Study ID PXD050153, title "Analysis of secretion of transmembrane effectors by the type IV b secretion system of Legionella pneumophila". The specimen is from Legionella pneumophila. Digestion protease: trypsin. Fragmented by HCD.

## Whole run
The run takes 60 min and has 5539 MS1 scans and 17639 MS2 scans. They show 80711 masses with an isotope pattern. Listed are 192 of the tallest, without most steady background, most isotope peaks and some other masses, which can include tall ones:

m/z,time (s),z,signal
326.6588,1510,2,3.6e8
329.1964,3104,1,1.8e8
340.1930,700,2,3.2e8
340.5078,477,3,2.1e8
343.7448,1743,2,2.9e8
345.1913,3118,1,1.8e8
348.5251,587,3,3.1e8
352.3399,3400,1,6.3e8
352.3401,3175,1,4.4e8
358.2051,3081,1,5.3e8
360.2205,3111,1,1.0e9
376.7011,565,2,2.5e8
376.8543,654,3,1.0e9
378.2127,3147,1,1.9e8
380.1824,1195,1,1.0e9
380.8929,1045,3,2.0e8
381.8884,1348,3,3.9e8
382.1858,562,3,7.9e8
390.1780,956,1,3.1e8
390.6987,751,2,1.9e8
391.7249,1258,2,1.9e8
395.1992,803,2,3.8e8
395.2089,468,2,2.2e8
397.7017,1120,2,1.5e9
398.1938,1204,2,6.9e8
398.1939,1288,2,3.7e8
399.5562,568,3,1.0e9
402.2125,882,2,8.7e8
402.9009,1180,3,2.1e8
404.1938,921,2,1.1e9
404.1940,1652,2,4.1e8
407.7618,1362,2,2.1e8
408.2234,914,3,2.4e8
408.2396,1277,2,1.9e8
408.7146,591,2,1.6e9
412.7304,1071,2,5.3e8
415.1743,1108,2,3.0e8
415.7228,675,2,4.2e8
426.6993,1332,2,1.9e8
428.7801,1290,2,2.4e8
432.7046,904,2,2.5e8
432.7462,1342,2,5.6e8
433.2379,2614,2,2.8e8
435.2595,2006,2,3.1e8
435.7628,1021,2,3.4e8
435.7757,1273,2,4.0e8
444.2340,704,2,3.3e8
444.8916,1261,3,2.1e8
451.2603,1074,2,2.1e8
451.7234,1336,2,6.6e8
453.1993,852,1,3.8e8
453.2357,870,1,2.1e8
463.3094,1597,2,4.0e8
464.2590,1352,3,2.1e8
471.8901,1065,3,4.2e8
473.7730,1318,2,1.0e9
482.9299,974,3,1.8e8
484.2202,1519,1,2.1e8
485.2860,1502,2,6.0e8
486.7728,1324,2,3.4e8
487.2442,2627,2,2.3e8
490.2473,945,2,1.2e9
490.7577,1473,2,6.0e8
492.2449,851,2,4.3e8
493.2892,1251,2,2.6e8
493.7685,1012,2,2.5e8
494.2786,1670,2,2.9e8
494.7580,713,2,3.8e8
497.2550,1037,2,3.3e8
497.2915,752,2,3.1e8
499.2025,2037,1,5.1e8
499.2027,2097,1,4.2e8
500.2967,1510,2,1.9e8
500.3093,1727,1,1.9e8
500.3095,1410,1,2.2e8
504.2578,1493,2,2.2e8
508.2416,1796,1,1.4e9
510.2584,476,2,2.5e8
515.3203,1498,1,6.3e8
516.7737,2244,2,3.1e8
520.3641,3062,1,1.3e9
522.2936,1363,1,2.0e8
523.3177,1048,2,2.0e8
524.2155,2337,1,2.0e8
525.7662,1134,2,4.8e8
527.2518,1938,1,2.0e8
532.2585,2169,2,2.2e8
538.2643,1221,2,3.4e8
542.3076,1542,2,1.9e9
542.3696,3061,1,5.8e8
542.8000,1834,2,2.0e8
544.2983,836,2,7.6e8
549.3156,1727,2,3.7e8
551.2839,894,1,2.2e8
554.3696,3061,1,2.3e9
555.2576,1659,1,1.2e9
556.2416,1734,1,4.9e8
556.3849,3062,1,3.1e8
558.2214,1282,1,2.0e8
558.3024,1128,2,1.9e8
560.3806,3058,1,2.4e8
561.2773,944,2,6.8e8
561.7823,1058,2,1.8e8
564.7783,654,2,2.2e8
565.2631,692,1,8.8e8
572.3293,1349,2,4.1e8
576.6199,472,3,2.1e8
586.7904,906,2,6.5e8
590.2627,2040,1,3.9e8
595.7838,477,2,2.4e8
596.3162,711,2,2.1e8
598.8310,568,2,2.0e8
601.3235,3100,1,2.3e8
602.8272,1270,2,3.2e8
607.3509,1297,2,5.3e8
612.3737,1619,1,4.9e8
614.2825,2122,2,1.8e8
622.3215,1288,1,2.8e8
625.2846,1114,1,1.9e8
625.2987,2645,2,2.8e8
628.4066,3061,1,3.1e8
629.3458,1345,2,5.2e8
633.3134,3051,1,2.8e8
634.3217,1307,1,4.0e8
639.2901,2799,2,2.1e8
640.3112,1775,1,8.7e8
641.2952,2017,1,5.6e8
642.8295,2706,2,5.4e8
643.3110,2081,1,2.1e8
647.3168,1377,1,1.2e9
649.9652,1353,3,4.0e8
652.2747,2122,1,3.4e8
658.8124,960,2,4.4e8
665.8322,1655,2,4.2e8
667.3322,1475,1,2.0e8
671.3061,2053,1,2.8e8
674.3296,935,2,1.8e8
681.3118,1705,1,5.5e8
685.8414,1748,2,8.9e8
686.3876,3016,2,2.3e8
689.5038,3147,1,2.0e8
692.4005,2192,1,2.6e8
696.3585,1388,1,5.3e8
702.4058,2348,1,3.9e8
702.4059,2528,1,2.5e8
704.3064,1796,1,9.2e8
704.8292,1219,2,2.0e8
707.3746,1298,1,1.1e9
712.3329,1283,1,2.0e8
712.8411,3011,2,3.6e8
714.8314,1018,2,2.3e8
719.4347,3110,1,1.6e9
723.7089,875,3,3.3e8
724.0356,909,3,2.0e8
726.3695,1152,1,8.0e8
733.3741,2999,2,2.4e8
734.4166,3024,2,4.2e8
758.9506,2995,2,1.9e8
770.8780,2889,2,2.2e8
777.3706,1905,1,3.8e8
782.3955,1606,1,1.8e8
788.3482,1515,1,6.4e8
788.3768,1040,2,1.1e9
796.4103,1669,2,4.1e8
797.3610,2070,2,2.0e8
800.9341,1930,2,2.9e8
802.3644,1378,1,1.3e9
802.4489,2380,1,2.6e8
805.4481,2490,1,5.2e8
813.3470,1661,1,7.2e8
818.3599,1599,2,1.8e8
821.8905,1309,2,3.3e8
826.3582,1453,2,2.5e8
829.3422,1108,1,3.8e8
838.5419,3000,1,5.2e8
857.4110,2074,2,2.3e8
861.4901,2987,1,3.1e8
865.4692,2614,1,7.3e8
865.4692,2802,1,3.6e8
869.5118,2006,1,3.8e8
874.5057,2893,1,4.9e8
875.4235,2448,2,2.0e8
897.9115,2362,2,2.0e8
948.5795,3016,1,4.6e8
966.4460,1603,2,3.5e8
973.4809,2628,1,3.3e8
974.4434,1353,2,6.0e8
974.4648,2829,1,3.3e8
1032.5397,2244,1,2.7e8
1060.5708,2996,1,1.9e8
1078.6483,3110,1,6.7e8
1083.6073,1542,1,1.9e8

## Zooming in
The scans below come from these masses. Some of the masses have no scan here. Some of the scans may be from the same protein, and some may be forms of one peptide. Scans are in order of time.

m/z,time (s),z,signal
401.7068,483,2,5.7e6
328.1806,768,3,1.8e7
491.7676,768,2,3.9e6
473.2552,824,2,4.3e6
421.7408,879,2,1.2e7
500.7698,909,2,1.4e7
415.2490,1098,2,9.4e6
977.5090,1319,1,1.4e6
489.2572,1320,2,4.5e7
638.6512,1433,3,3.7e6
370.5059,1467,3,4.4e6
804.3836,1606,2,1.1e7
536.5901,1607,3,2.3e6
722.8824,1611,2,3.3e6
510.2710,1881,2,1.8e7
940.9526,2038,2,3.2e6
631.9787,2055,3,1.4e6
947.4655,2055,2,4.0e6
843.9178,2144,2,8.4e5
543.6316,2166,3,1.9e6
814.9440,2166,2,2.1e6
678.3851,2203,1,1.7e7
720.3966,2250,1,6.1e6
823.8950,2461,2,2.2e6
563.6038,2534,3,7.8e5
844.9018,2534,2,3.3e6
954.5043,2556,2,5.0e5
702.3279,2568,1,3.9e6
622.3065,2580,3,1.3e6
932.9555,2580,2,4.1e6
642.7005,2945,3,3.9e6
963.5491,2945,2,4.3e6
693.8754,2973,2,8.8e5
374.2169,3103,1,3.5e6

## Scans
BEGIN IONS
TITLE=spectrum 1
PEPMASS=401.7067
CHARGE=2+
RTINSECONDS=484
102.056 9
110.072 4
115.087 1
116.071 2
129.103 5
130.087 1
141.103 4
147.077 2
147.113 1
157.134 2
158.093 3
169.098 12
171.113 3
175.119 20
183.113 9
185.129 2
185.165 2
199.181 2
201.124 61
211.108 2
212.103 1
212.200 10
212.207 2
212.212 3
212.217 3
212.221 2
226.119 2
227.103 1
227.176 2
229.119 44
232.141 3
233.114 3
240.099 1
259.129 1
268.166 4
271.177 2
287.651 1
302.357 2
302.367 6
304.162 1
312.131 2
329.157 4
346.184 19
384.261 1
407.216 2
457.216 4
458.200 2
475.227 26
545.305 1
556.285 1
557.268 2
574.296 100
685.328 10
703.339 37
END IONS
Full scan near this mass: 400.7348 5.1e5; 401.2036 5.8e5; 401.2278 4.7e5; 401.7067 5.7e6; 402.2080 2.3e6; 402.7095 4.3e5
Peak identities: y1 +R 175.119, y2 +G 232.141, y3 +N 346.184, y4 +E 475.227, y5 +V 574.296, y5++ 287.651, y6 +E 703.339, b2 +VE 229.119, y1-NH3 158.093, y3-NH3 329.157, y4-H2O 457.216, y4-NH3 458.200, y5-H2O 556.285, y5-NH3 557.268, y6-H2O 685.328, b2-H2O 211.108, a2 201.124, immonium E 102.056
Top hit: VEVENGR
Match confidence: near certain, 99%

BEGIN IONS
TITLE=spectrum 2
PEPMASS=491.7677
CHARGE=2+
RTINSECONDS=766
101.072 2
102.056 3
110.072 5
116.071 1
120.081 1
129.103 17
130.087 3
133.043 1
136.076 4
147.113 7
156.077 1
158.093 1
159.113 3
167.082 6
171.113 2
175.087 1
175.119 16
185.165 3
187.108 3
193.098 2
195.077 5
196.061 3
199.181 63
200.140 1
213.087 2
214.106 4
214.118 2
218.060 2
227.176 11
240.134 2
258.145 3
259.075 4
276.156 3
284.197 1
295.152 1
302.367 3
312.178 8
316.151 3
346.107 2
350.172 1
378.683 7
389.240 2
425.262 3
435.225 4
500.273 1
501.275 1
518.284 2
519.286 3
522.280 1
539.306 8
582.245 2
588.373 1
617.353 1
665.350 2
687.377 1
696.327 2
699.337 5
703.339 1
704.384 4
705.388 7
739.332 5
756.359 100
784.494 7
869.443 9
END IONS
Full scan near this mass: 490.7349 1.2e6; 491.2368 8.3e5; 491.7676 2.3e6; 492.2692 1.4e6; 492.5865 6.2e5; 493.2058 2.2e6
Peak identities: y1 +R 175.119, y2 +H 312.178, y3 +I 425.262, y4 +N 539.306, y5 +C[+57.0215] 699.337, y5++ 350.172, y6 +G 756.359, y6++ 378.683, y7 +I 869.443, y7++ 435.225, b2 +LI 227.176, b3 +G 284.197, y1-NH3 158.093, y2-NH3 295.152, y4-NH3 522.280, y6-NH3 739.332, a2 199.181, int(IG) 171.113, int(GC[+57.0215]) 218.060, immonium H 110.072, immonium C(cam) 133.043
Top hit: LIGC[+57.0215]NIHR
Match confidence: near certain, 99%

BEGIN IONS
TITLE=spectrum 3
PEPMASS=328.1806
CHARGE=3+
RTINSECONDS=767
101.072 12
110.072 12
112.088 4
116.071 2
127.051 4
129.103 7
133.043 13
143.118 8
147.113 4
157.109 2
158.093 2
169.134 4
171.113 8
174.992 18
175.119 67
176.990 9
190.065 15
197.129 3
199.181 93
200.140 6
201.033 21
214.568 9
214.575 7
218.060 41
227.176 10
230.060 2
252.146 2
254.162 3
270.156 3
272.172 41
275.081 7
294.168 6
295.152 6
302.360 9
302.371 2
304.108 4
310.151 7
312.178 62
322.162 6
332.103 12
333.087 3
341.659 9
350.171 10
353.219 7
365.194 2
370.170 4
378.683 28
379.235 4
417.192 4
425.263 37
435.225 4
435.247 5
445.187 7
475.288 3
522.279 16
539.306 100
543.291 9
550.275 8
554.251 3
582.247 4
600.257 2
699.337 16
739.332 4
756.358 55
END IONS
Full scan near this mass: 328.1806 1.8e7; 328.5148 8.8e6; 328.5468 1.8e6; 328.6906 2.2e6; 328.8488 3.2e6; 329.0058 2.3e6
The same neutral mass as scan 2, in a different charge state and at about the same time. The peaks in common include that scan's y2, y3, y4, y5, y5++, y6, y6++ and y7++.
Peak identities: y1 +R 175.119, y2 +H 312.178, y3 +I 425.263, y4 +N 539.306, y4++ 270.156, y5 +C[+57.0215] 699.337, y5++ 350.171, y6 +G 756.358, y6++ 378.683, y7++ +I 435.225, b2 +LI 227.176, y1-H2O 157.109, y1-NH3 158.093, y2-H2O 294.168, y2-NH3 295.152, y4-NH3 522.279, y5-NH3++ 341.659, y6-NH3 739.332, y6-NH3++ 370.170, a2 199.181, int(IG-CO) 143.118, int(IG) 171.113, int(GC[+57.0215]-CO) 190.065, int(GC[+57.0215]) 218.060, int(C[+57.0215]N) 275.081, int(GC[+57.0215]N) 332.103, int(NIH) 365.194, int(IGC[+57.0215]N) 445.187, immonium H 110.072, immonium R-NH3 112.088, immonium C(cam) 133.043
Top hit: LIGC[+57.0215]NIHR
Match confidence: near certain, 99%

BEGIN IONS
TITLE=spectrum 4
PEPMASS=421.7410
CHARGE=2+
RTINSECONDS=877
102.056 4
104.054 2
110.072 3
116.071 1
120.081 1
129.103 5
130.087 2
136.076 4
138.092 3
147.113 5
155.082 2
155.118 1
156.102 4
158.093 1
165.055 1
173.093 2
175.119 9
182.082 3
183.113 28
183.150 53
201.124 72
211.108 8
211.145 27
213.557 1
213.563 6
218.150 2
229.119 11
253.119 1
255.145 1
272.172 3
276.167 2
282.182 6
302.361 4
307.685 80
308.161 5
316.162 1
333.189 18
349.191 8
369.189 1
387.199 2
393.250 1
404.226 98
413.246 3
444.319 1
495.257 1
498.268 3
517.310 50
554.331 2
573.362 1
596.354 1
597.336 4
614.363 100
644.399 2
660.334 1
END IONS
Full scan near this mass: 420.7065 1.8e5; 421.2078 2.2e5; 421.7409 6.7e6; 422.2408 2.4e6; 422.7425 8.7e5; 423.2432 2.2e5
Peak identities: y1 +R 175.119, y2 +T 276.167, y3 +G 333.189, y4 +A 404.226, y5 +L 517.310, y6 +P 614.363, y6++ 307.685, b2 +EV 229.119, y1-NH3 158.093, y3-NH3 316.162, y4-NH3 387.199, y6-H2O 596.354, y6-NH3 597.336, b2-H2O 211.108, b3-H2O 308.161, a1 102.056, a2 201.124, int(PL-CO) 183.150, int(PL) 211.145, int(PLA) 282.182
Top hit: EVPLAGTR
Match confidence: near certain, 99%

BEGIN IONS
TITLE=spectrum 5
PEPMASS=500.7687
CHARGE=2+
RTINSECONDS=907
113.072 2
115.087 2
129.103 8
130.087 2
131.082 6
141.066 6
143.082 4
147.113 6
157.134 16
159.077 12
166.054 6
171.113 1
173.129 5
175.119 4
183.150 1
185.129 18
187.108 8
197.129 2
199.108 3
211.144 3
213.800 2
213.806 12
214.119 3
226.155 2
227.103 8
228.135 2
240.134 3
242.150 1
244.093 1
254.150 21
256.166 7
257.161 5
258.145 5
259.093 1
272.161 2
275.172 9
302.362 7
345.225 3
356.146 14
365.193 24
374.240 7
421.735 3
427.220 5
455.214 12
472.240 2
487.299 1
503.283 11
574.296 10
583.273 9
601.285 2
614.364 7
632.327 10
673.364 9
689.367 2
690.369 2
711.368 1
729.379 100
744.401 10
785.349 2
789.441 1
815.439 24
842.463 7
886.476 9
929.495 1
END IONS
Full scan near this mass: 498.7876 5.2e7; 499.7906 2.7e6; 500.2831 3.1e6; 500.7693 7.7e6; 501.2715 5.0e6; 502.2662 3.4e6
Peak identities: y1 +K 147.113, y2 +Q 275.172, y3 +V 374.240, y4 +E 503.283, y5 +E 632.327, y6 +P 729.379, y6++ 365.193, y7 +L 842.463, y7++ 421.735, y8 +S 929.495, b2 +AS 159.077, b3 +L 272.161, y1-H2O 129.103, y1-NH3 130.087, y2-H2O 257.161, y2-NH3 258.145, y6-H2O 711.368, b2-H2O 141.066, b3-H2O 254.150, a2 131.082, int(LP-CO) 183.150, int(PE-CO) 199.108, int(LP) 211.144, int(PE) 227.103, int(VQ) 228.135, int(EE) 259.093, int(PEE) 356.146, int(SLPE) 427.220, int(PEEV) 455.214, int(PEEVQ) 583.273
Top hit: ASLPEEVQK
Match confidence: near certain, 99%

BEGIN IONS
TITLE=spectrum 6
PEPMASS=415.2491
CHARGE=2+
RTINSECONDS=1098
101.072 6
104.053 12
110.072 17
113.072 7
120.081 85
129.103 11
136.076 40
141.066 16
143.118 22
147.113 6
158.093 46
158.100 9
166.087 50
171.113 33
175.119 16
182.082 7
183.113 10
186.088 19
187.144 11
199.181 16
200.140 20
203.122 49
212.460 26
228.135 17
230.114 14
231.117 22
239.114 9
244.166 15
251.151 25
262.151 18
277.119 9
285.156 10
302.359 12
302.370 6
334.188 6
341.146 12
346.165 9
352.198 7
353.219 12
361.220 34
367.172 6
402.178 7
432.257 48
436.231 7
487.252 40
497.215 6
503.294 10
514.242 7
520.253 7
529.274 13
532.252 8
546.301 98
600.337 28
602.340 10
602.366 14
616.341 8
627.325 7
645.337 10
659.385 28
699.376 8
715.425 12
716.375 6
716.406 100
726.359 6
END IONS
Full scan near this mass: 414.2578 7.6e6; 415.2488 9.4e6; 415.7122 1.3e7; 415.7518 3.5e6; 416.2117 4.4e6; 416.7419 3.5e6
Peak identities: y1 +R 175.119, y2 +S 262.151, y3 +V 361.220, y4 +A 432.257, y5 +N 546.301, y6 +L 659.385, y7 +G 716.406, b2 +LG 171.113, y1-NH3 158.093, y5-NH3 529.274, y7-NH3 699.376, a2 143.118, int(GLN) 285.156
Top hit: LGLNAVSR
Match confidence: near certain, 99%

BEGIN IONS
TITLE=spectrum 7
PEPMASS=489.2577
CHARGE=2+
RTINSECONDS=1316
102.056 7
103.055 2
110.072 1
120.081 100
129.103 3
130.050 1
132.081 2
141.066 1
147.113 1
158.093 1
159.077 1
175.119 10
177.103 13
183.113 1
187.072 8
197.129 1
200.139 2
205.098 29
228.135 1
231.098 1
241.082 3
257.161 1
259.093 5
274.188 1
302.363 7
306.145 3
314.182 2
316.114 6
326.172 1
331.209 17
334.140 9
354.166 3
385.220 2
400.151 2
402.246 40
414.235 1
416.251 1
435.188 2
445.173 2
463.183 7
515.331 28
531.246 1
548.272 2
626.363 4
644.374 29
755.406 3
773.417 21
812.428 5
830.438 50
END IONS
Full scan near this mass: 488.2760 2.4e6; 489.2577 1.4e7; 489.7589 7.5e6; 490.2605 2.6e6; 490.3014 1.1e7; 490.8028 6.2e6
Peak identities: y1 +R 175.119, y2 +V 274.188, y3 +G 331.209, y4 +A 402.246, y5 +I 515.331, y6 +E 644.374, y7 +E 773.417, y8 +G 830.438, b2 +FG 205.098, b3 +E 334.140, b4 +E 463.183, y1-NH3 158.093, y2-NH3 257.161, y3-NH3 314.182, y4-NH3 385.220, y6-H2O 626.363, y7-H2O 755.406, y8-H2O 812.428, b4-H2O 445.173, a2 177.103, a3 306.145, a4 435.188, int(GE-CO) 159.077, int(GE) 187.072, int(AGV) 228.135, int(EE-CO) 231.098, int(EE-H2O) 241.082, int(EE) 259.093, int(GEE) 316.114, immonium E 102.056, immonium F 120.081
Top hit: FGEEIAGVR
Match confidence: near certain, 99%

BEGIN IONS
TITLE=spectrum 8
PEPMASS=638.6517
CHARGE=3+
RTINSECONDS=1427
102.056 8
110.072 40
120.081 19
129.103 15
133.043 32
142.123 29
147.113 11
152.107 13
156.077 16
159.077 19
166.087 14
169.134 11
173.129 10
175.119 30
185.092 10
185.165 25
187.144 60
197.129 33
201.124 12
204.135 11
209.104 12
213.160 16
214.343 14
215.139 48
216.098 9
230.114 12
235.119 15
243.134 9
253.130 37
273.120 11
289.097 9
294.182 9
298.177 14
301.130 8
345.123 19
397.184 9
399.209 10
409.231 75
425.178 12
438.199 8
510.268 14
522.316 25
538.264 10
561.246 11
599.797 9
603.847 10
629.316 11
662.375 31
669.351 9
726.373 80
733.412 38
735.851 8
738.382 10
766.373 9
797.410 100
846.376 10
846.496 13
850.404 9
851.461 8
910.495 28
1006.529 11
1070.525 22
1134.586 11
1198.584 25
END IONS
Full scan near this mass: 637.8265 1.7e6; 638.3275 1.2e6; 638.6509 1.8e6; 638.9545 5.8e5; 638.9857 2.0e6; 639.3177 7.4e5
Peak identities: y1 +R 175.119, y3 +PH 409.231, y4 +L 522.316, y5 +M[+15.9949] 669.351, y6 +G 726.373, y7 +A 797.410, y7++ 399.209, y8 +I 910.495, y9 +C[+57.0215] 1070.525, y11 +GA 1198.584, y11++ 599.797, y14++ +NSA 735.851, y17++ +TGA 850.404, b2 +LT 215.139, y6-CH4SO 662.375, y7-CH4SO 733.412, y8-CH4SO 846.496, y9-CH4SO 1006.529, y11-CH4SO 1134.586, b2-H2O 197.129, b3-H2O 298.177, a2 187.144, int(TG) 159.077, int(SAG) 216.098, int(TGA) 230.114, int(PH) 235.119, int(ANS) 273.120, int(GAC[+57.0215]) 289.097, immonium H 110.072, immonium C(cam) 133.043
Top hit: LTTGANSAGAC[+57.0215]IAGM[+15.9949]LPHR
Match confidence: near certain, 99%

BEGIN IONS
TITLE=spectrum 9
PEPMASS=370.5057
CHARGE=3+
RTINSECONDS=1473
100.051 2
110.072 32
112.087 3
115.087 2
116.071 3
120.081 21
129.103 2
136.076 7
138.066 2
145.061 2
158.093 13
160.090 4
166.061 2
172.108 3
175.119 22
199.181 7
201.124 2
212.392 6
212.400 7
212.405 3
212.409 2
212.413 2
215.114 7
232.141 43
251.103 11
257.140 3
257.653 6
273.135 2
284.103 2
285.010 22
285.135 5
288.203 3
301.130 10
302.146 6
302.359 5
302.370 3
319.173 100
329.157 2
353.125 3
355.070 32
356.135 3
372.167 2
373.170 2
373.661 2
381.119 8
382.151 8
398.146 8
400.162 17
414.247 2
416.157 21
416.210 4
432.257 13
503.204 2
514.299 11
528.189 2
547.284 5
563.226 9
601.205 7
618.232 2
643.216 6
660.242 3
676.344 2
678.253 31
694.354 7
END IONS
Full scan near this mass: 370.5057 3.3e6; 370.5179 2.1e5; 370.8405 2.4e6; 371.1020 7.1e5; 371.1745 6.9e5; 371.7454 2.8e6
Peak identities: y1 +R 175.119, y2 +G 232.141, y3 +S 319.173, y3++ 160.090, y4 +L 432.257, y5 +D 547.284, y6 +F 694.354, y7++ +H 416.210, b3 +DYH 416.157, b4 +F 563.226, b5 +D 678.253, y1-NH3 158.093, y2-NH3 215.114, y3-NH3 302.146, y4-H2O 414.247, y6-H2O 676.344, b3-H2O 398.146, b5-H2O 660.242, a2 251.103, int(SG) 145.061, int(LS) 201.124, int(HF-CO) 257.140, int(YH-CO) 273.135, int(HF) 285.135, int(YH) 301.130, int(DLSG) 373.170, int(HFD) 400.162, immonium H 110.072, immonium R-NH3 112.087, immonium F 120.081, immonium Y 136.076
Top hit: DYHFDLSGR
Match confidence: near certain, 99%

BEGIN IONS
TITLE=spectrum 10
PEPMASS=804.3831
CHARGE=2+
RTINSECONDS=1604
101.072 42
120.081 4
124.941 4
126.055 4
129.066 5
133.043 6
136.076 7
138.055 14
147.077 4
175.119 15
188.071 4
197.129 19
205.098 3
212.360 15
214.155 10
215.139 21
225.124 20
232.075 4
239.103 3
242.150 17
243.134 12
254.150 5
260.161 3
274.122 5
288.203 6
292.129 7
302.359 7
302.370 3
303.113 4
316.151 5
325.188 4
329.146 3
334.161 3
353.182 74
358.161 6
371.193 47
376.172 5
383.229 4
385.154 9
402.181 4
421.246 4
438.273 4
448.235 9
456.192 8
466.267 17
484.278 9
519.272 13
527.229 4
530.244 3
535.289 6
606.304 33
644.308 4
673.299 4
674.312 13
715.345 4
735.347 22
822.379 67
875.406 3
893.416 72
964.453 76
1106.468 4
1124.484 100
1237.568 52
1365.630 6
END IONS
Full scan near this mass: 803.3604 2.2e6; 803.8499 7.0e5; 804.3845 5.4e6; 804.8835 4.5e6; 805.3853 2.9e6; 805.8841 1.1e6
Peak identities: y1 +R 175.119, y2 +I 288.203, y3 +C[+57.0215] 448.235, y4 +A 519.272, y5 +S 606.304, y6 +E 735.347, y7 +S 822.379, y8 +A 893.416, y9 +A 964.453, y10 +C[+57.0215] 1124.484, y11 +L 1237.568, y12 +Q 1365.630, b2 +EL 243.134, b3 +Q 371.193, b4 +L 484.278, b5 +C[+57.0215] 644.308, b6 +A 715.345, y8-H2O 875.406, y10-H2O 1106.468, y12-H2O++ 674.312, b2-H2O 225.124, b3-H2O 353.182, b4-H2O 466.267, a2 215.139, int(LQ-CO) 214.155, int(C[+57.0215]A) 232.075, int(LQ) 242.150, int(LC[+57.0215]) 274.122, int(C[+57.0215]AA) 303.113, int(QLC[+57.0215]) 402.181, immonium Q 101.072, immonium C(cam) 133.043
Top hit: ELQLC[+57.0215]AASESAC[+57.0215]IR
Match confidence: near certain, 99%

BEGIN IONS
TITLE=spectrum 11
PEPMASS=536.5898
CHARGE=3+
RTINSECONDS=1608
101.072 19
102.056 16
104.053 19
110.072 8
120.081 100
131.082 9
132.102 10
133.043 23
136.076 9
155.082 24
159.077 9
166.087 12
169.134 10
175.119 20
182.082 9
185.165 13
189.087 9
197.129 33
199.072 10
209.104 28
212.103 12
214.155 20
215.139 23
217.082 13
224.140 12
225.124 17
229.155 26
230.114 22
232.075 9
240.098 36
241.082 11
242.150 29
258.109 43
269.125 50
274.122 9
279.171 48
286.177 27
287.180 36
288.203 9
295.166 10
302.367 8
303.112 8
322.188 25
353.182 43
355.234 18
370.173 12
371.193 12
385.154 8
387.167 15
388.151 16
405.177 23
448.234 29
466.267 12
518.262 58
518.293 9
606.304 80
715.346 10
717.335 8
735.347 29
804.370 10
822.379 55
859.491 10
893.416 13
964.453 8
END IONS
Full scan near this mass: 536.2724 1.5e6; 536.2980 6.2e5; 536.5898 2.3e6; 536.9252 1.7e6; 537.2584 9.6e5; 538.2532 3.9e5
The same neutral mass as scan 10, at another charge and at about the same time. Shared peaks include that scan's y1, y2, y3, y5, y6, y7, y8 and y9.
Peak identities: y1 +R 175.119, y2 +I 288.203, y3 +C[+57.0215] 448.234, y5 +SA 606.304, y6 +E 735.347, y7 +S 822.379, y8 +A 893.416, y9 +A 964.453, b3 +ELQ 371.193, b6 +LC[+57.0215]A 715.346, y6-H2O 717.335, y7-H2O 804.370, b2-H2O 225.124, b3-H2O 353.182, b4-H2O 466.267, a1 102.056, a2 215.139, int(AAS-H2O) 212.103, int(AAS) 230.114, int(C[+57.0215]AA) 303.112, int(LQL) 355.234, immonium Q 101.072, immonium C(cam) 133.043
Top hit: ELQLC[+57.0215]AASESAC[+57.0215]IR
Match confidence: very likely, 95%
Could also be: EQLLC[+57.0215]AASESAC[+57.0215]IR - long shot, 5%
The peaks leave doubt about the order of one residue pair.

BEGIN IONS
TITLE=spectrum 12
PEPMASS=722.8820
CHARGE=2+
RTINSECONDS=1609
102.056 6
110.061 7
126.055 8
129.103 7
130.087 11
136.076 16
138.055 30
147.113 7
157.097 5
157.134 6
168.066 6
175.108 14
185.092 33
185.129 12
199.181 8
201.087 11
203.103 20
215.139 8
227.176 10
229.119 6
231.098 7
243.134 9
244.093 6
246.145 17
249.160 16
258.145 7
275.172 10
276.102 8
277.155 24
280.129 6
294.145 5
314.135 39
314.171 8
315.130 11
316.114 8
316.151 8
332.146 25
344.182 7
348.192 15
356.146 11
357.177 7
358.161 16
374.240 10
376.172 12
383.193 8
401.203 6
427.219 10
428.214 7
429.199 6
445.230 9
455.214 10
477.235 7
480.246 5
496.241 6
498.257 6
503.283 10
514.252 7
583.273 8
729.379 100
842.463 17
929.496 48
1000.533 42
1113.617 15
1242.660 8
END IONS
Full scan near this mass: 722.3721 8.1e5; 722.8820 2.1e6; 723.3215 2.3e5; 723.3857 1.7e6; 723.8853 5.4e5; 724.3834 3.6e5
Relative to scan 5, this peptide measures about 444.23 Da heavier. Shared peaks include scan 5's y1, y2, y3, y4, y6, y7 and y8.
Peak identities: y1 +K 147.113, y2 +Q 275.172, y3 +V 374.240, y4 +E 503.283, y6 +PE 729.379, y7 +L 842.463, y8 +S 929.496, y9 +A 1000.533, y10 +L 1113.617, y11 +E 1242.660, b2 +TT 203.103, b3 +E 332.146, b4 +L 445.230, y1-H2O 129.103, y1-NH3 130.087, y2-NH3 258.145, b2-H2O 185.092, b3-H2O 314.135, b4-H2O 427.219, b5-H2O 498.257, a2 175.108, int(LA-CO) 157.134, int(LA) 185.129, int(EL-CO) 215.139, int(EV) 229.119, int(TE) 231.098, int(EL) 243.134, int(ELA) 314.171, int(TEL) 344.182, int(PEE) 356.146, int(EVQ) 357.177, int(EEV) 358.161, int(ELAS) 401.203, int(PEEV) 455.214, int(PEEVQ) 583.273, immonium E 102.056
Top hit: TTELASLPEEVQK
Match confidence: near certain, 99%

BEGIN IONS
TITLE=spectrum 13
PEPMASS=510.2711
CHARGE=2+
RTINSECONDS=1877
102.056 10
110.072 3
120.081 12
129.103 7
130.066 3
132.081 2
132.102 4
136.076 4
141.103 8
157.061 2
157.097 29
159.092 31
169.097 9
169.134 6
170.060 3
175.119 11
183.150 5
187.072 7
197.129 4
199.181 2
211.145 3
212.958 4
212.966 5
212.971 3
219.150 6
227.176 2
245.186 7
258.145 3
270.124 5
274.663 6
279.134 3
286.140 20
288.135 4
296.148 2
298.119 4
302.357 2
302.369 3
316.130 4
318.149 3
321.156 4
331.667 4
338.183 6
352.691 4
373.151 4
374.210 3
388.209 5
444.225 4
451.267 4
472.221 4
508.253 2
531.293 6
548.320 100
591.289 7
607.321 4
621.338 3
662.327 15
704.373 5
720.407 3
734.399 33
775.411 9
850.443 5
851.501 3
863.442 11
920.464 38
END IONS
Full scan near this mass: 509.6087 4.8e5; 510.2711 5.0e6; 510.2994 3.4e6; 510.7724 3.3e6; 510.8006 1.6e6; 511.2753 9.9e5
Peak identities: y1 +R 175.119, y2 +Y 338.183, y3 +L 451.267, y4 +P 548.320, y4++ 274.663, y5 +W 734.399, y6 +E 863.442, y7 +G 920.464, b2 +VG 157.097, b3 +E 286.140, b4 +W 472.221, y2-NH3 321.156, y4-NH3 531.293, a2 129.103, a3 258.145, a4 444.225, int(PL-CO) 183.150, int(GE) 187.072, int(PL) 211.145, int(EW-CO) 288.135, int(EW-H2O) 298.119, int(EW) 316.130, int(GEW) 373.151, int(PLY) 374.210, immonium E 102.056, immonium Y 136.076, immonium W 159.092
Top hit: VGEWPLYR
Match confidence: near certain, 99%

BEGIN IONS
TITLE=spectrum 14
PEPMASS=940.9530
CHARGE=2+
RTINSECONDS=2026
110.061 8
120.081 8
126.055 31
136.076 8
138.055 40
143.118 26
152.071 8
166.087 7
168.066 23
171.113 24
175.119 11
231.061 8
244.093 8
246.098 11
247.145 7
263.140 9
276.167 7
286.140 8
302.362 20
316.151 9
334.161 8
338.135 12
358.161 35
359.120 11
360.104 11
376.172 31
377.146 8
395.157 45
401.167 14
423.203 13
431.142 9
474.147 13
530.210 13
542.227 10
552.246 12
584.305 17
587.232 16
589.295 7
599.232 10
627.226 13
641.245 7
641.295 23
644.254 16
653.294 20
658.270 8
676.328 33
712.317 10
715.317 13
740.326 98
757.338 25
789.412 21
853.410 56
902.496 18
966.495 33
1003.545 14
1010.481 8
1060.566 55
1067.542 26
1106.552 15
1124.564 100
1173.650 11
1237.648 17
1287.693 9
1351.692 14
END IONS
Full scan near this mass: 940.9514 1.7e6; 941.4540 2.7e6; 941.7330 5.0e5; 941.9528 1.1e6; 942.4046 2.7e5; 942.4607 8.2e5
Peak identities: y1 +R 175.119, y2 +T 276.167, y3 +M[+15.9949] 423.203, y4 +E 552.246, y5 +T 653.294, y6 +S 740.326, y7 +I 853.410, y8 +L 966.495, y9 +T 1067.542, y10 +G 1124.564, y11 +L 1237.648, y12 +N 1351.692, b2 +AV 171.113, b3 +D 286.140, b4 +D 401.167, b5 +E 530.210, b6 +N 644.254, b7 +L 757.338, y5-CH4SO 589.295, y6-CH4SO 676.328, y7-CH4SO 789.412, y8-CH4SO 902.496, y9-CH4SO 1003.545, y10-CH4SO 1060.566, y10-H2O 1106.552, y11-CH4SO 1173.650, y12-CH4SO 1287.693, b6-NH3 627.226, b10-H2O 1010.481, a2 143.118, int(DD) 231.061, int(EN) 244.093, int(DEN) 359.120, int(DDE) 360.104, int(DDEN) 474.147
Top hit: AVDDENLGTLISTEM[+15.9949]TR
Match confidence: near certain, 99%

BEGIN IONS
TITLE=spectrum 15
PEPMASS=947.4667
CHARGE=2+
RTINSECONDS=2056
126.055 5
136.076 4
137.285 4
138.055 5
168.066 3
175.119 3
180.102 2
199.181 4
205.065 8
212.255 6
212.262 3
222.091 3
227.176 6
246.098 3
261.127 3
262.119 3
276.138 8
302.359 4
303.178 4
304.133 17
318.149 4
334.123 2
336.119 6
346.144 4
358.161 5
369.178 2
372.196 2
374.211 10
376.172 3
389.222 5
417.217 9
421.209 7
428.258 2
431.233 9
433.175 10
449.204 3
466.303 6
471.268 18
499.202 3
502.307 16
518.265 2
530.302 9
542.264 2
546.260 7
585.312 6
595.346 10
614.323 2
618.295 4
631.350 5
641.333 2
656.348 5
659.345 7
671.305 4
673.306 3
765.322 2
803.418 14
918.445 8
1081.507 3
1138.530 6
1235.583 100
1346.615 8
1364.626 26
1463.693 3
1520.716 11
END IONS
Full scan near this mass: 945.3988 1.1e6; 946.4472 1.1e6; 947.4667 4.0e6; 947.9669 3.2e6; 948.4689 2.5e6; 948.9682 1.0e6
Peak identities: y1 +R 175.119, y3 +GA 303.178, y5 +PA 471.268, y6 +N 585.312, y7 +A 656.348, y8 +F 803.418, y9 +D 918.445, y10 +Y 1081.507, y11 +G 1138.530, y12 +P 1235.583, y12++ 618.295, y13 +E 1364.626, y14 +V 1463.693, b2 +LL 227.176, b3 +M[+15.9949] 374.211, b4 +G 431.233, b5 +V 530.302, b6 +E 659.345, b14 1520.716, y13-H2O 1346.615, b5-CH4SO 466.303, b6-CH4SO 595.346, b6-H2O 641.333, a2 199.181, a5 502.307, a6 631.350, int(M[+15.9949]G) 205.065, int(LM[+15.9949]) 261.127, int(M[+15.9949]GV) 304.133, int(LM[+15.9949]G) 318.149, int(GYD) 336.119, int(LM[+15.9949]GV) 417.217, int(M[+15.9949]GVE) 433.175, immonium Y 136.076
Top hit: LLM[+15.9949]GVEPGYDFANPAGAR
Match confidence: near certain, 99%

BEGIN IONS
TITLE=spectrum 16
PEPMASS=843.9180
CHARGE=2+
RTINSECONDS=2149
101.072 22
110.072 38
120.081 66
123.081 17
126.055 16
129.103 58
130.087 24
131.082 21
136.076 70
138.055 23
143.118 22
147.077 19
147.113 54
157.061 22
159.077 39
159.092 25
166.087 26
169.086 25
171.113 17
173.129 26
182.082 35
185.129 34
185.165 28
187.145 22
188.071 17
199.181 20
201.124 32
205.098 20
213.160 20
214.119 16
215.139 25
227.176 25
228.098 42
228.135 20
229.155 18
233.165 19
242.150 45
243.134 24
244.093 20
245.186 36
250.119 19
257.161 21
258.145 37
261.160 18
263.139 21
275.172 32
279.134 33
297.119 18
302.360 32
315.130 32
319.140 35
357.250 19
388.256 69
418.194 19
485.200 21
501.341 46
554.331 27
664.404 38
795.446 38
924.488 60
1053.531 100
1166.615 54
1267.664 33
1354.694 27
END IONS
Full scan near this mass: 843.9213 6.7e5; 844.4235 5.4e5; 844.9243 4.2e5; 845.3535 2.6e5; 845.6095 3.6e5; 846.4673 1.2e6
Peak identities: y1 +K 147.113, y2 +Q 275.172, y3 +L 388.256, y4 +L 501.341, y5 +Y 664.404, y6 +M 795.446, y7 +E 924.488, y8 +E 1053.531, y9 +L 1166.615, y10 +T 1267.664, y11 +S 1354.694, b2 +AS 159.077, y1-H2O 129.103, y1-NH3 130.087, y2-H2O 257.161, y2-NH3 258.145, b3-H2O 228.098, b4-H2O 315.130, a2 131.082, int(TL-CO) 187.145, int(LL-CO) 199.181, int(TL) 215.139, int(LL) 227.176, int(LQ) 242.150, int(LE) 243.134, immonium Q 101.072, immonium Y 136.076
Top hit: ASSSSTLEEMYLLQK
Match confidence: near certain, 99%

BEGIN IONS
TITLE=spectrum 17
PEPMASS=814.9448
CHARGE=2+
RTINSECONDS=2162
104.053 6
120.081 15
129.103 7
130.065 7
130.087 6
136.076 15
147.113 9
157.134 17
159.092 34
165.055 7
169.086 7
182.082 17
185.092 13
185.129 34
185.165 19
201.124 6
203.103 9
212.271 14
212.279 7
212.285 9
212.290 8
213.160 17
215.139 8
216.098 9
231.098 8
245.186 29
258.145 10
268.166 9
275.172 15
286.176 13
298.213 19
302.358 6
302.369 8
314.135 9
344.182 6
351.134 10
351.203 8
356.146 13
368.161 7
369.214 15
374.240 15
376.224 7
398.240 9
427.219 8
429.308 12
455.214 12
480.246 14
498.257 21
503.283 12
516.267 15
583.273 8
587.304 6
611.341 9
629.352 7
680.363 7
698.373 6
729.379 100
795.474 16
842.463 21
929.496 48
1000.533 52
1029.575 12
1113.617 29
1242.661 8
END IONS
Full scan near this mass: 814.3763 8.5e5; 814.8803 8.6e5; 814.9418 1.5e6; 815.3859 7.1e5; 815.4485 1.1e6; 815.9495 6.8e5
Relative to scan 12, this peptide measures about 184.13 Da heavier. Shared peaks include that scan's y3, y4, y6, y7, y8, y9, y10 and y11. Moved by the same mass: that scan's b3 to 516.267 (b5 here), b4 to 629.352 (b6 here).
Peak identities: y1 +K 147.113, y2 +Q 275.172, y3 +V 374.240, y4 +E 503.283, y6 +PE 729.379, y7 +L 842.463, y8 +S 929.496, y9 +A 1000.533, y10 +L 1113.617, y11 +E 1242.661, b2 +AL 185.129, b3 +T 286.176, b5 +TE 516.267, b6 +L 629.352, y1-H2O 129.103, y1-NH3 130.087, y2-NH3 258.145, b3-H2O 268.166, b4-H2O 369.214, b5-H2O 498.257, b6-H2O 611.341, a2 157.134, int(TT-H2O) 185.092, int(SL) 201.124, int(TT) 203.103, int(LT) 215.139, int(TE) 231.098, int(TEL) 344.182, int(PEE) 356.146, int(SLPE) 427.219, int(PEEV) 455.214, int(PEEVQ) 583.273
Top hit: ALTTELASLPEEVQK
Match confidence: near certain, 99%

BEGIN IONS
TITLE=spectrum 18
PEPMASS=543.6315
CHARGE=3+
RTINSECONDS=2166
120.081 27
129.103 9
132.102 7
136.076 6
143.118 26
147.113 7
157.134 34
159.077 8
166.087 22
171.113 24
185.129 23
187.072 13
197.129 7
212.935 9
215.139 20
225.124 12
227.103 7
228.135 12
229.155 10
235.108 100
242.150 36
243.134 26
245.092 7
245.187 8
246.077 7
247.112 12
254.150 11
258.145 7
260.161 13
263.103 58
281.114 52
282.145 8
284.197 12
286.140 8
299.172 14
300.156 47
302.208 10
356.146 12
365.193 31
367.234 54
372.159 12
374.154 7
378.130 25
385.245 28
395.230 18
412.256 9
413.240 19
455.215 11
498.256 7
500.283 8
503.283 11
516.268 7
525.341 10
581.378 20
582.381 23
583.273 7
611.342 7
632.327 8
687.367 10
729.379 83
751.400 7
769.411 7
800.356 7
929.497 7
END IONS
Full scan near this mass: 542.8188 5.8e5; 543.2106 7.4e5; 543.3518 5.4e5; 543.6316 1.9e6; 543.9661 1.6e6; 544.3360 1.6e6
Same neutral mass as scan 17, in a different charge state and at about the same time. Recurring here: scan 17's b2, b5, y1, y4, y6 and y8.
Peak identities: y1 +K 147.113, y4 +EVQ 503.283, y5 +E 632.327, y6 +P 729.379, y6++ 365.193, y8 +SL 929.497, b2 +AL 185.129, b5 +TTE 516.268, y1-H2O 129.103, y2-NH3 258.145, b5-H2O 498.256, b6-H2O 611.342, b8-H2O 769.411, a2 157.134, int(PEE) 356.146, int(LASL) 385.245, int(PEEV) 455.215, int(PEEVQ) 583.273
Top hit: ALTTELASLPEEVQK
Match confidence: near certain, 99%

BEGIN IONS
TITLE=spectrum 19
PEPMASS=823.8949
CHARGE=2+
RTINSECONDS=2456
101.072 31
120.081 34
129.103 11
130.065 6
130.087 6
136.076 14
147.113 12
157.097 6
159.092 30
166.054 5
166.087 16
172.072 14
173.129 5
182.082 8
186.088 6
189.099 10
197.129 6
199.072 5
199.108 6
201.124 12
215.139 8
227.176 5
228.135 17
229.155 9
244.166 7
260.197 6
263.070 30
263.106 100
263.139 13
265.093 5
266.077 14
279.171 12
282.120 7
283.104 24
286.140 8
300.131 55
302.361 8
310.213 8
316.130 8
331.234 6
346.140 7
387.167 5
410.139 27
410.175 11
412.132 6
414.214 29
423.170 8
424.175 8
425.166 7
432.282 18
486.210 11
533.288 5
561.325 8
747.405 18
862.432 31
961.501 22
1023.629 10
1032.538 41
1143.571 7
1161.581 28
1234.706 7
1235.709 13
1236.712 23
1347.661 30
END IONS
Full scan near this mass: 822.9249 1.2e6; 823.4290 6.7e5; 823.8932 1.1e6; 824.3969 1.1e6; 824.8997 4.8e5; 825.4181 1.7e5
Peak identities: y1 +K 147.113, y2 +L 260.197, y3 +A 331.234, y4 +T 432.282, y5 +E 561.325, y6 +W 747.405, y7 +D 862.432, y8 +V 961.501, y9 +A 1032.538, y10 +E 1161.581, y11 +W 1347.661, b2 +NG 172.072, b3 +Q 300.131, b4 +W 486.210, y1-H2O 129.103, y1-NH3 130.087, y10-H2O 1143.571, b3-H2O 282.120, b3-NH3 283.104, int(AVD) 286.140, int(WEA) 387.167, immonium Q 101.072, immonium W 159.092
Top hit: NGQWEAVDWETALK
Match confidence: near certain, 99%

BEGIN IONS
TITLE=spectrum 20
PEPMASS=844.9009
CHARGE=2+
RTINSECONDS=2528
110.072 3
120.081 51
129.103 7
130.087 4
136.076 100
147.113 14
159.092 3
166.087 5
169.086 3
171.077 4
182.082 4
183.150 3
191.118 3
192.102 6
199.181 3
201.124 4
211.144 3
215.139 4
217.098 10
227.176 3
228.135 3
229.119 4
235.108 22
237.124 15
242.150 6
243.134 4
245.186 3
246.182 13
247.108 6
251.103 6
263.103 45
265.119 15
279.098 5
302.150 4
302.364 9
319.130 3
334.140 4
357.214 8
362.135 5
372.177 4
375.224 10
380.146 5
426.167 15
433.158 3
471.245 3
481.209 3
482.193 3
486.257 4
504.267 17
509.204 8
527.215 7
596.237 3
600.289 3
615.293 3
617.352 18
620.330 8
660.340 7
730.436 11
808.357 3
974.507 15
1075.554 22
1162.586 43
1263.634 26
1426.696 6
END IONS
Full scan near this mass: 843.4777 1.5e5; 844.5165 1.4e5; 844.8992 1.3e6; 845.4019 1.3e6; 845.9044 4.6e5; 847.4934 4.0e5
Peak identities: y1 +K 147.113, y2 +V 246.182, y3 +E 375.224, y4 +E 504.267, y5 +L 617.352, y6 +I 730.436, y8 +ED 974.507, y9 +T 1075.554, y10 +S 1162.586, y11 +T 1263.634, y12 +Y 1426.696, b2 +FD 263.103, b3 +Y 426.167, b4 +T 527.215, y1-H2O 129.103, y1-NH3 130.087, y3-H2O 357.214, y4-H2O 486.257, b4-H2O 509.204, b5-H2O 596.237, a2 235.108, int(IL-CO) 199.181, int(DI-CO) 201.124, int(LE-CO) 215.139, int(IL) 227.176, int(DI) 229.119, int(YT-CO) 237.124, int(LE) 243.134, int(YT-H2O) 247.108, int(DY-CO) 251.103, int(YT) 265.119, int(DY) 279.098, int(DYT-H2O) 362.135, int(LEE) 372.177, int(DYT) 380.146, int(STED) 433.158, int(EDIL) 471.245, immonium F 120.081, immonium Y 136.076
Top hit: FDYTSTEDILEEVK
Match confidence: near certain, 99%

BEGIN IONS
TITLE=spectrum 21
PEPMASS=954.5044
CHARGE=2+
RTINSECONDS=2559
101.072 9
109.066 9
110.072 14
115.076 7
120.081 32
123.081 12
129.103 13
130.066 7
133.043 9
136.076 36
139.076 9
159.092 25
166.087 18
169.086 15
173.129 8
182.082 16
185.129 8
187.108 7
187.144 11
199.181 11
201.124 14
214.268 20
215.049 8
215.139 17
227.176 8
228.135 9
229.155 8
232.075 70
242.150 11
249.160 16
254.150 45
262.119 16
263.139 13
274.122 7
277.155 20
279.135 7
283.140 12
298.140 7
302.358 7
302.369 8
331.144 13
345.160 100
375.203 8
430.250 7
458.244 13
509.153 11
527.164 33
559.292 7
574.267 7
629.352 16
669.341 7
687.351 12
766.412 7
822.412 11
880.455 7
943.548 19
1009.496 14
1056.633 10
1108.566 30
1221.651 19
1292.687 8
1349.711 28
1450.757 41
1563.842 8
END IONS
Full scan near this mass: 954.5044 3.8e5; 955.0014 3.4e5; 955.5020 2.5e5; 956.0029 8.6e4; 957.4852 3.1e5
Peak identities: y6 629.352, y7 +H 766.412, y8 +N 880.455, y9 +E 1009.496, y10 +V 1108.566, y11 +I 1221.651, y12 +A 1292.687, y13 +G 1349.711, y14 +T 1450.757, y15 +I 1563.842, b2 +AC[+57.0215] 232.075, b3 +L 345.160, b4 +I 458.244, b5 +T 559.292, b7 +GA 687.351, y2-H2O 227.176, b7-H2O 669.341, a4 430.250, int(GAI) 242.150, int(PEA) 298.140, immonium H 110.072, immonium C(cam) 133.043
Top hit: AC[+57.0215]LITGAIVENHPEASLL
Match confidence: near certain, 99%

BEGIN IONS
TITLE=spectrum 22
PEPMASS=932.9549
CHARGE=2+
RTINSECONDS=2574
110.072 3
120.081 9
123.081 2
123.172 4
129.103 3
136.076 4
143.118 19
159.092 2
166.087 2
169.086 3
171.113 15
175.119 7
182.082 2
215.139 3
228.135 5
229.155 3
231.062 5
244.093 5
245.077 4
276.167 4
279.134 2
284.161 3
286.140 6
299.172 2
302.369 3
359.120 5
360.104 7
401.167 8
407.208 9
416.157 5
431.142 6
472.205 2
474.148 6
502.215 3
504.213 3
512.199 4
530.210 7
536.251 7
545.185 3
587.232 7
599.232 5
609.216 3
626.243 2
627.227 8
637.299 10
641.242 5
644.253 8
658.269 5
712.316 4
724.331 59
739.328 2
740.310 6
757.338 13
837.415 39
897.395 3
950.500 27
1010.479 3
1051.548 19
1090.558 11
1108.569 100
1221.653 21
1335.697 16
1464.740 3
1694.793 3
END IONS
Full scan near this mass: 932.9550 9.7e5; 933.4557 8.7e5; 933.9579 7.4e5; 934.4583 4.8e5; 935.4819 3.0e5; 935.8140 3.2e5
Against scan 14, the neutral mass is about 16.00 Da lighter. Recurring here: that scan's b2, b3, b4, b5, b6, b7, y1 and y2. Shifted by that mass: scan 14's y3 to 407.208, y4 to 536.251, y5 to 637.299, y6 to 724.331, y7 to 837.415.
Peak identities: y1 +R 175.119, y2 +T 276.167, y3 +M 407.208, y4 +E 536.251, y5 +T 637.299, y6 +S 724.331, y7 +I 837.415, y8 +L 950.500, y9 +T 1051.548, y10 +G 1108.569, y11 +L 1221.653, y12 +N 1335.697, y13 +E 1464.740, y15 +DD 1694.793, b2 +AV 171.113, b3 +D 286.140, b4 +D 401.167, b5 +E 530.210, b6 +N 644.253, b7 +L 757.338, y10-H2O 1090.558, b5-H2O 512.199, b6-H2O 626.243, b6-NH3 627.227, b7-H2O 739.328, b7-NH3 740.310, b9-H2O 897.395, b10-H2O 1010.479, a2 143.118, a5 502.215, int(TL) 215.139, int(NL) 228.135, int(DD) 231.062, int(EN) 244.093, int(DE) 245.077, int(DEN) 359.120, int(DDE) 360.104, int(DENL) 472.205, int(DDEN) 474.148
Top hit: AVDDENLGTLISTEMTR
Match confidence: near certain, 99%

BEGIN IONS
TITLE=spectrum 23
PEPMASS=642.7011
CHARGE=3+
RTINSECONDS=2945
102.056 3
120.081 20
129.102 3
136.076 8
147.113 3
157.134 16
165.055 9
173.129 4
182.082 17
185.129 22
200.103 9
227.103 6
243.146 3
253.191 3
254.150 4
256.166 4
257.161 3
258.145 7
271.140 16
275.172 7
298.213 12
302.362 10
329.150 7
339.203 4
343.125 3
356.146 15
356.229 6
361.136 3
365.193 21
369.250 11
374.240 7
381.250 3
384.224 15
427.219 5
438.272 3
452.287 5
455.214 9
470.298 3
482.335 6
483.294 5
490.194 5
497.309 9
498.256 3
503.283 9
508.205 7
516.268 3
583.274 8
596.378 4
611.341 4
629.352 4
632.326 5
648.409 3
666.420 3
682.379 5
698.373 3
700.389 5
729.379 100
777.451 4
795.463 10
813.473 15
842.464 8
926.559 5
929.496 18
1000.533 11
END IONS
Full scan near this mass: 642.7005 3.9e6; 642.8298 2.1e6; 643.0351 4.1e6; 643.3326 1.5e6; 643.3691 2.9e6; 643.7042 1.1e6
Compared with scan 17, this peptide measures about 297.21 Da heavier. Shared peaks include scan 17's y1, y2, y3, y4, y6, y7, y8 and y9. Shifted by that mass: scan 17's b2 to 482.335 (b5 here), b5 to 813.473 (b8 here), b6 to 926.559 (b9 here).
Peak identities: y1 +K 147.113, y2 +Q 275.172, y3 +V 374.240, y4 +E 503.283, y5 +E 632.326, y6 +P 729.379, y6++ 365.193, y7 +L 842.464, y8 +S 929.496, y9 +A 1000.533, b2 +LA 185.129, b3 +L 298.213, b4 +A 369.250, b5 +L 482.335, b8 +TTE 813.473, b9 +L 926.559, y1-H2O 129.102, y2-H2O 257.161, y2-NH3 258.145, y3-H2O 356.229, b7-H2O 666.420, b8-H2O 795.463, a2 157.134, int(PE) 227.103, int(ALA) 256.166, int(PEE) 356.146, int(SLPE) 427.219, int(PEEV) 455.214, int(PEEVQ) 583.274, immonium E 102.056
Top hit: LALALTTELASLPEEVQK
Match confidence: near certain, 99%

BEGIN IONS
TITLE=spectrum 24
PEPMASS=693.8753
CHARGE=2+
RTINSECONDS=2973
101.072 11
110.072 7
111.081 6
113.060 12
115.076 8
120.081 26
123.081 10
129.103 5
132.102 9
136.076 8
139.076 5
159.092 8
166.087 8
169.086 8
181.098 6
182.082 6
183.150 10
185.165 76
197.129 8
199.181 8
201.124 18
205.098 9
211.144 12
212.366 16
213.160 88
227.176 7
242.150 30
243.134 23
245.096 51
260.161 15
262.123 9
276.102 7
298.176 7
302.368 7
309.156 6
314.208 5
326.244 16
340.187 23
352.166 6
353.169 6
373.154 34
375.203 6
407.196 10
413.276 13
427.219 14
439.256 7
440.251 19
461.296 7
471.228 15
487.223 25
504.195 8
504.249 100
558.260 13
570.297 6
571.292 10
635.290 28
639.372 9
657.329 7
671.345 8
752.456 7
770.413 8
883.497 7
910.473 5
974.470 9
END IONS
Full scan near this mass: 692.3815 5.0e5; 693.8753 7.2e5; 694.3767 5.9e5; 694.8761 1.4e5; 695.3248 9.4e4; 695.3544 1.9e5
Peak identities: y1 +L 132.102, y2 +Q 260.161, y3 +M[+15.9949] 407.196, y4 +P 504.249, y5 +M 635.290, y8 +PLE 974.470, b2 +VI 213.160, b3 +I 326.244, b4 +S 413.276, b7 +PLE 752.456, b8 +M 883.497, y2-H2O 242.150, y2-NH3 243.134, y4-CH4SO 440.251, y4-NH3 487.223, y5-CH4SO 571.292, y8-CH4SO 910.473, a2 185.165, int(PL-CO) 183.150, int(II-CO) 199.181, int(IS) 201.124, int(PL) 211.144, int(II) 227.176, int(PM[+15.9949]) 245.096, int(M[+15.9949]Q) 276.102, int(ISP) 298.176, int(IIS) 314.208, int(PLE) 340.187, int(PM[+15.9949]Q) 373.154, int(SPLE) 427.219, int(PLEM) 471.228, int(MPM[+15.9949]Q) 504.195, immonium Q 101.072
Top hit: VIISPLEMPM[+15.9949]QL
Match confidence: near certain, 99%

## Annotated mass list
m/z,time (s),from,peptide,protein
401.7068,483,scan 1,VEVENGR,NADH-quinone oxidoreductase (A0AAN5PEI8)
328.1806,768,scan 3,LIGC[+57.0215]NIHR,NADH-quinone oxidoreductase (A0AAN5PEI8)
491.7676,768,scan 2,LIGC[+57.0215]NIHR,NADH-quinone oxidoreductase (A0AAN5PEI8)
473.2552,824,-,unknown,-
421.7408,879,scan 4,EVPLAGTR,NADH-quinone oxidoreductase (A0AAN5PEI8)
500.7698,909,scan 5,ASLPEEVQK,NADH-quinone oxidoreductase (A0AAN5PEI8)
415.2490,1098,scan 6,LGLNAVSR,NADH-quinone oxidoreductase (A0AAN5PEI8)
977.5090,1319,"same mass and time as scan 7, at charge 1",FGEEIAGVR,NADH-quinone oxidoreductase (A0AAN5PEI8)
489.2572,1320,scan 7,FGEEIAGVR,NADH-quinone oxidoreductase (A0AAN5PEI8)
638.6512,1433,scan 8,LTTGANSAGAC[+57.0215]IAGM[+15.9949]LPHR,NADH-quinone oxidoreductase (A0AAN5PEI8)
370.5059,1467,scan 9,DYHFDLSGR,NADH-quinone oxidoreductase (A0AAN5PEI8)
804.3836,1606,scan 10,ELQLC[+57.0215]AASESAC[+57.0215]IR,NADH-quinone oxidoreductase (A0AAN5PEI8)
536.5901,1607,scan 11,ELQLC[+57.0215]AASESAC[+57.0215]IR,NADH-quinone oxidoreductase (A0AAN5PEI8)
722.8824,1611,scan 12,TTELASLPEEVQK,NADH-quinone oxidoreductase (A0AAN5PEI8)
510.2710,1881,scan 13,VGEWPLYR,NADH-quinone oxidoreductase (A0AAN5PEI8)
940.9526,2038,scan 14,AVDDENLGTLISTEM[+15.9949]TR,NADH-quinone oxidoreductase (A0AAN5PEI8)
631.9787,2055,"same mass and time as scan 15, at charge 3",LLM[+15.9949]GVEPGYDFANPAGAR,NADH-quinone oxidoreductase (A0AAN5PEI8)
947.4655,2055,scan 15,LLM[+15.9949]GVEPGYDFANPAGAR,NADH-quinone oxidoreductase (A0AAN5PEI8)
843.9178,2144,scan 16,ASSSSTLEEMYLLQK,NADH-quinone oxidoreductase (A0AAN5PEI8)
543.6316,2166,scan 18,ALTTELASLPEEVQK,NADH-quinone oxidoreductase (A0AAN5PEI8)
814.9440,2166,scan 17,ALTTELASLPEEVQK,NADH-quinone oxidoreductase (A0AAN5PEI8)
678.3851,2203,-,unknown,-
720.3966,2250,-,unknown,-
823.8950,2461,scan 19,NGQWEAVDWETALK,NADH-quinone oxidoreductase (A0AAN5PEI8)
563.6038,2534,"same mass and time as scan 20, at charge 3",FDYTSTEDILEEVK,NADH-quinone oxidoreductase (A0AAN5PEI8)
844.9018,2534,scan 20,FDYTSTEDILEEVK,NADH-quinone oxidoreductase (A0AAN5PEI8)
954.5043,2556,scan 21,AC[+57.0215]LITGAIVENHPEASLL,NADH-quinone oxidoreductase (A0AAN5PEI8)
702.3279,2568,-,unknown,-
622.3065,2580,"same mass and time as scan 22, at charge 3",AVDDENLGTLISTEMTR,NADH-quinone oxidoreductase (A0AAN5PEI8)
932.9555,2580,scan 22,AVDDENLGTLISTEMTR,NADH-quinone oxidoreductase (A0AAN5PEI8)
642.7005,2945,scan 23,LALALTTELASLPEEVQK,NADH-quinone oxidoreductase (A0AAN5PEI8)
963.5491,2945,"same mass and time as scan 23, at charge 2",LALALTTELASLPEEVQK,NADH-quinone oxidoreductase (A0AAN5PEI8)
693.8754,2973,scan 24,VIISPLEMPM[+15.9949]QL,NADH-quinone oxidoreductase (A0AAN5PEI8)
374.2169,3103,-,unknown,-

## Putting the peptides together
- Scans 1, 2, 3, 4, 5, 6, 7, 8, 9, 10, 11, 12, 13, 14, 15, 16, 17, 18, 19, 20, 21, 22, 23 and 24: 20 peptides of NADH-quinone oxidoreductase (JBJ86_04390, A0AAN5PEI8). These scans cover residues 50-56, 129-145, 155-163, 265-272, 281-294, 316-330, 376-391, 411-431, 434-451, 474-491, 509-527, 553-570, 649-662, 691-698 and 708-721 of its 783 residues.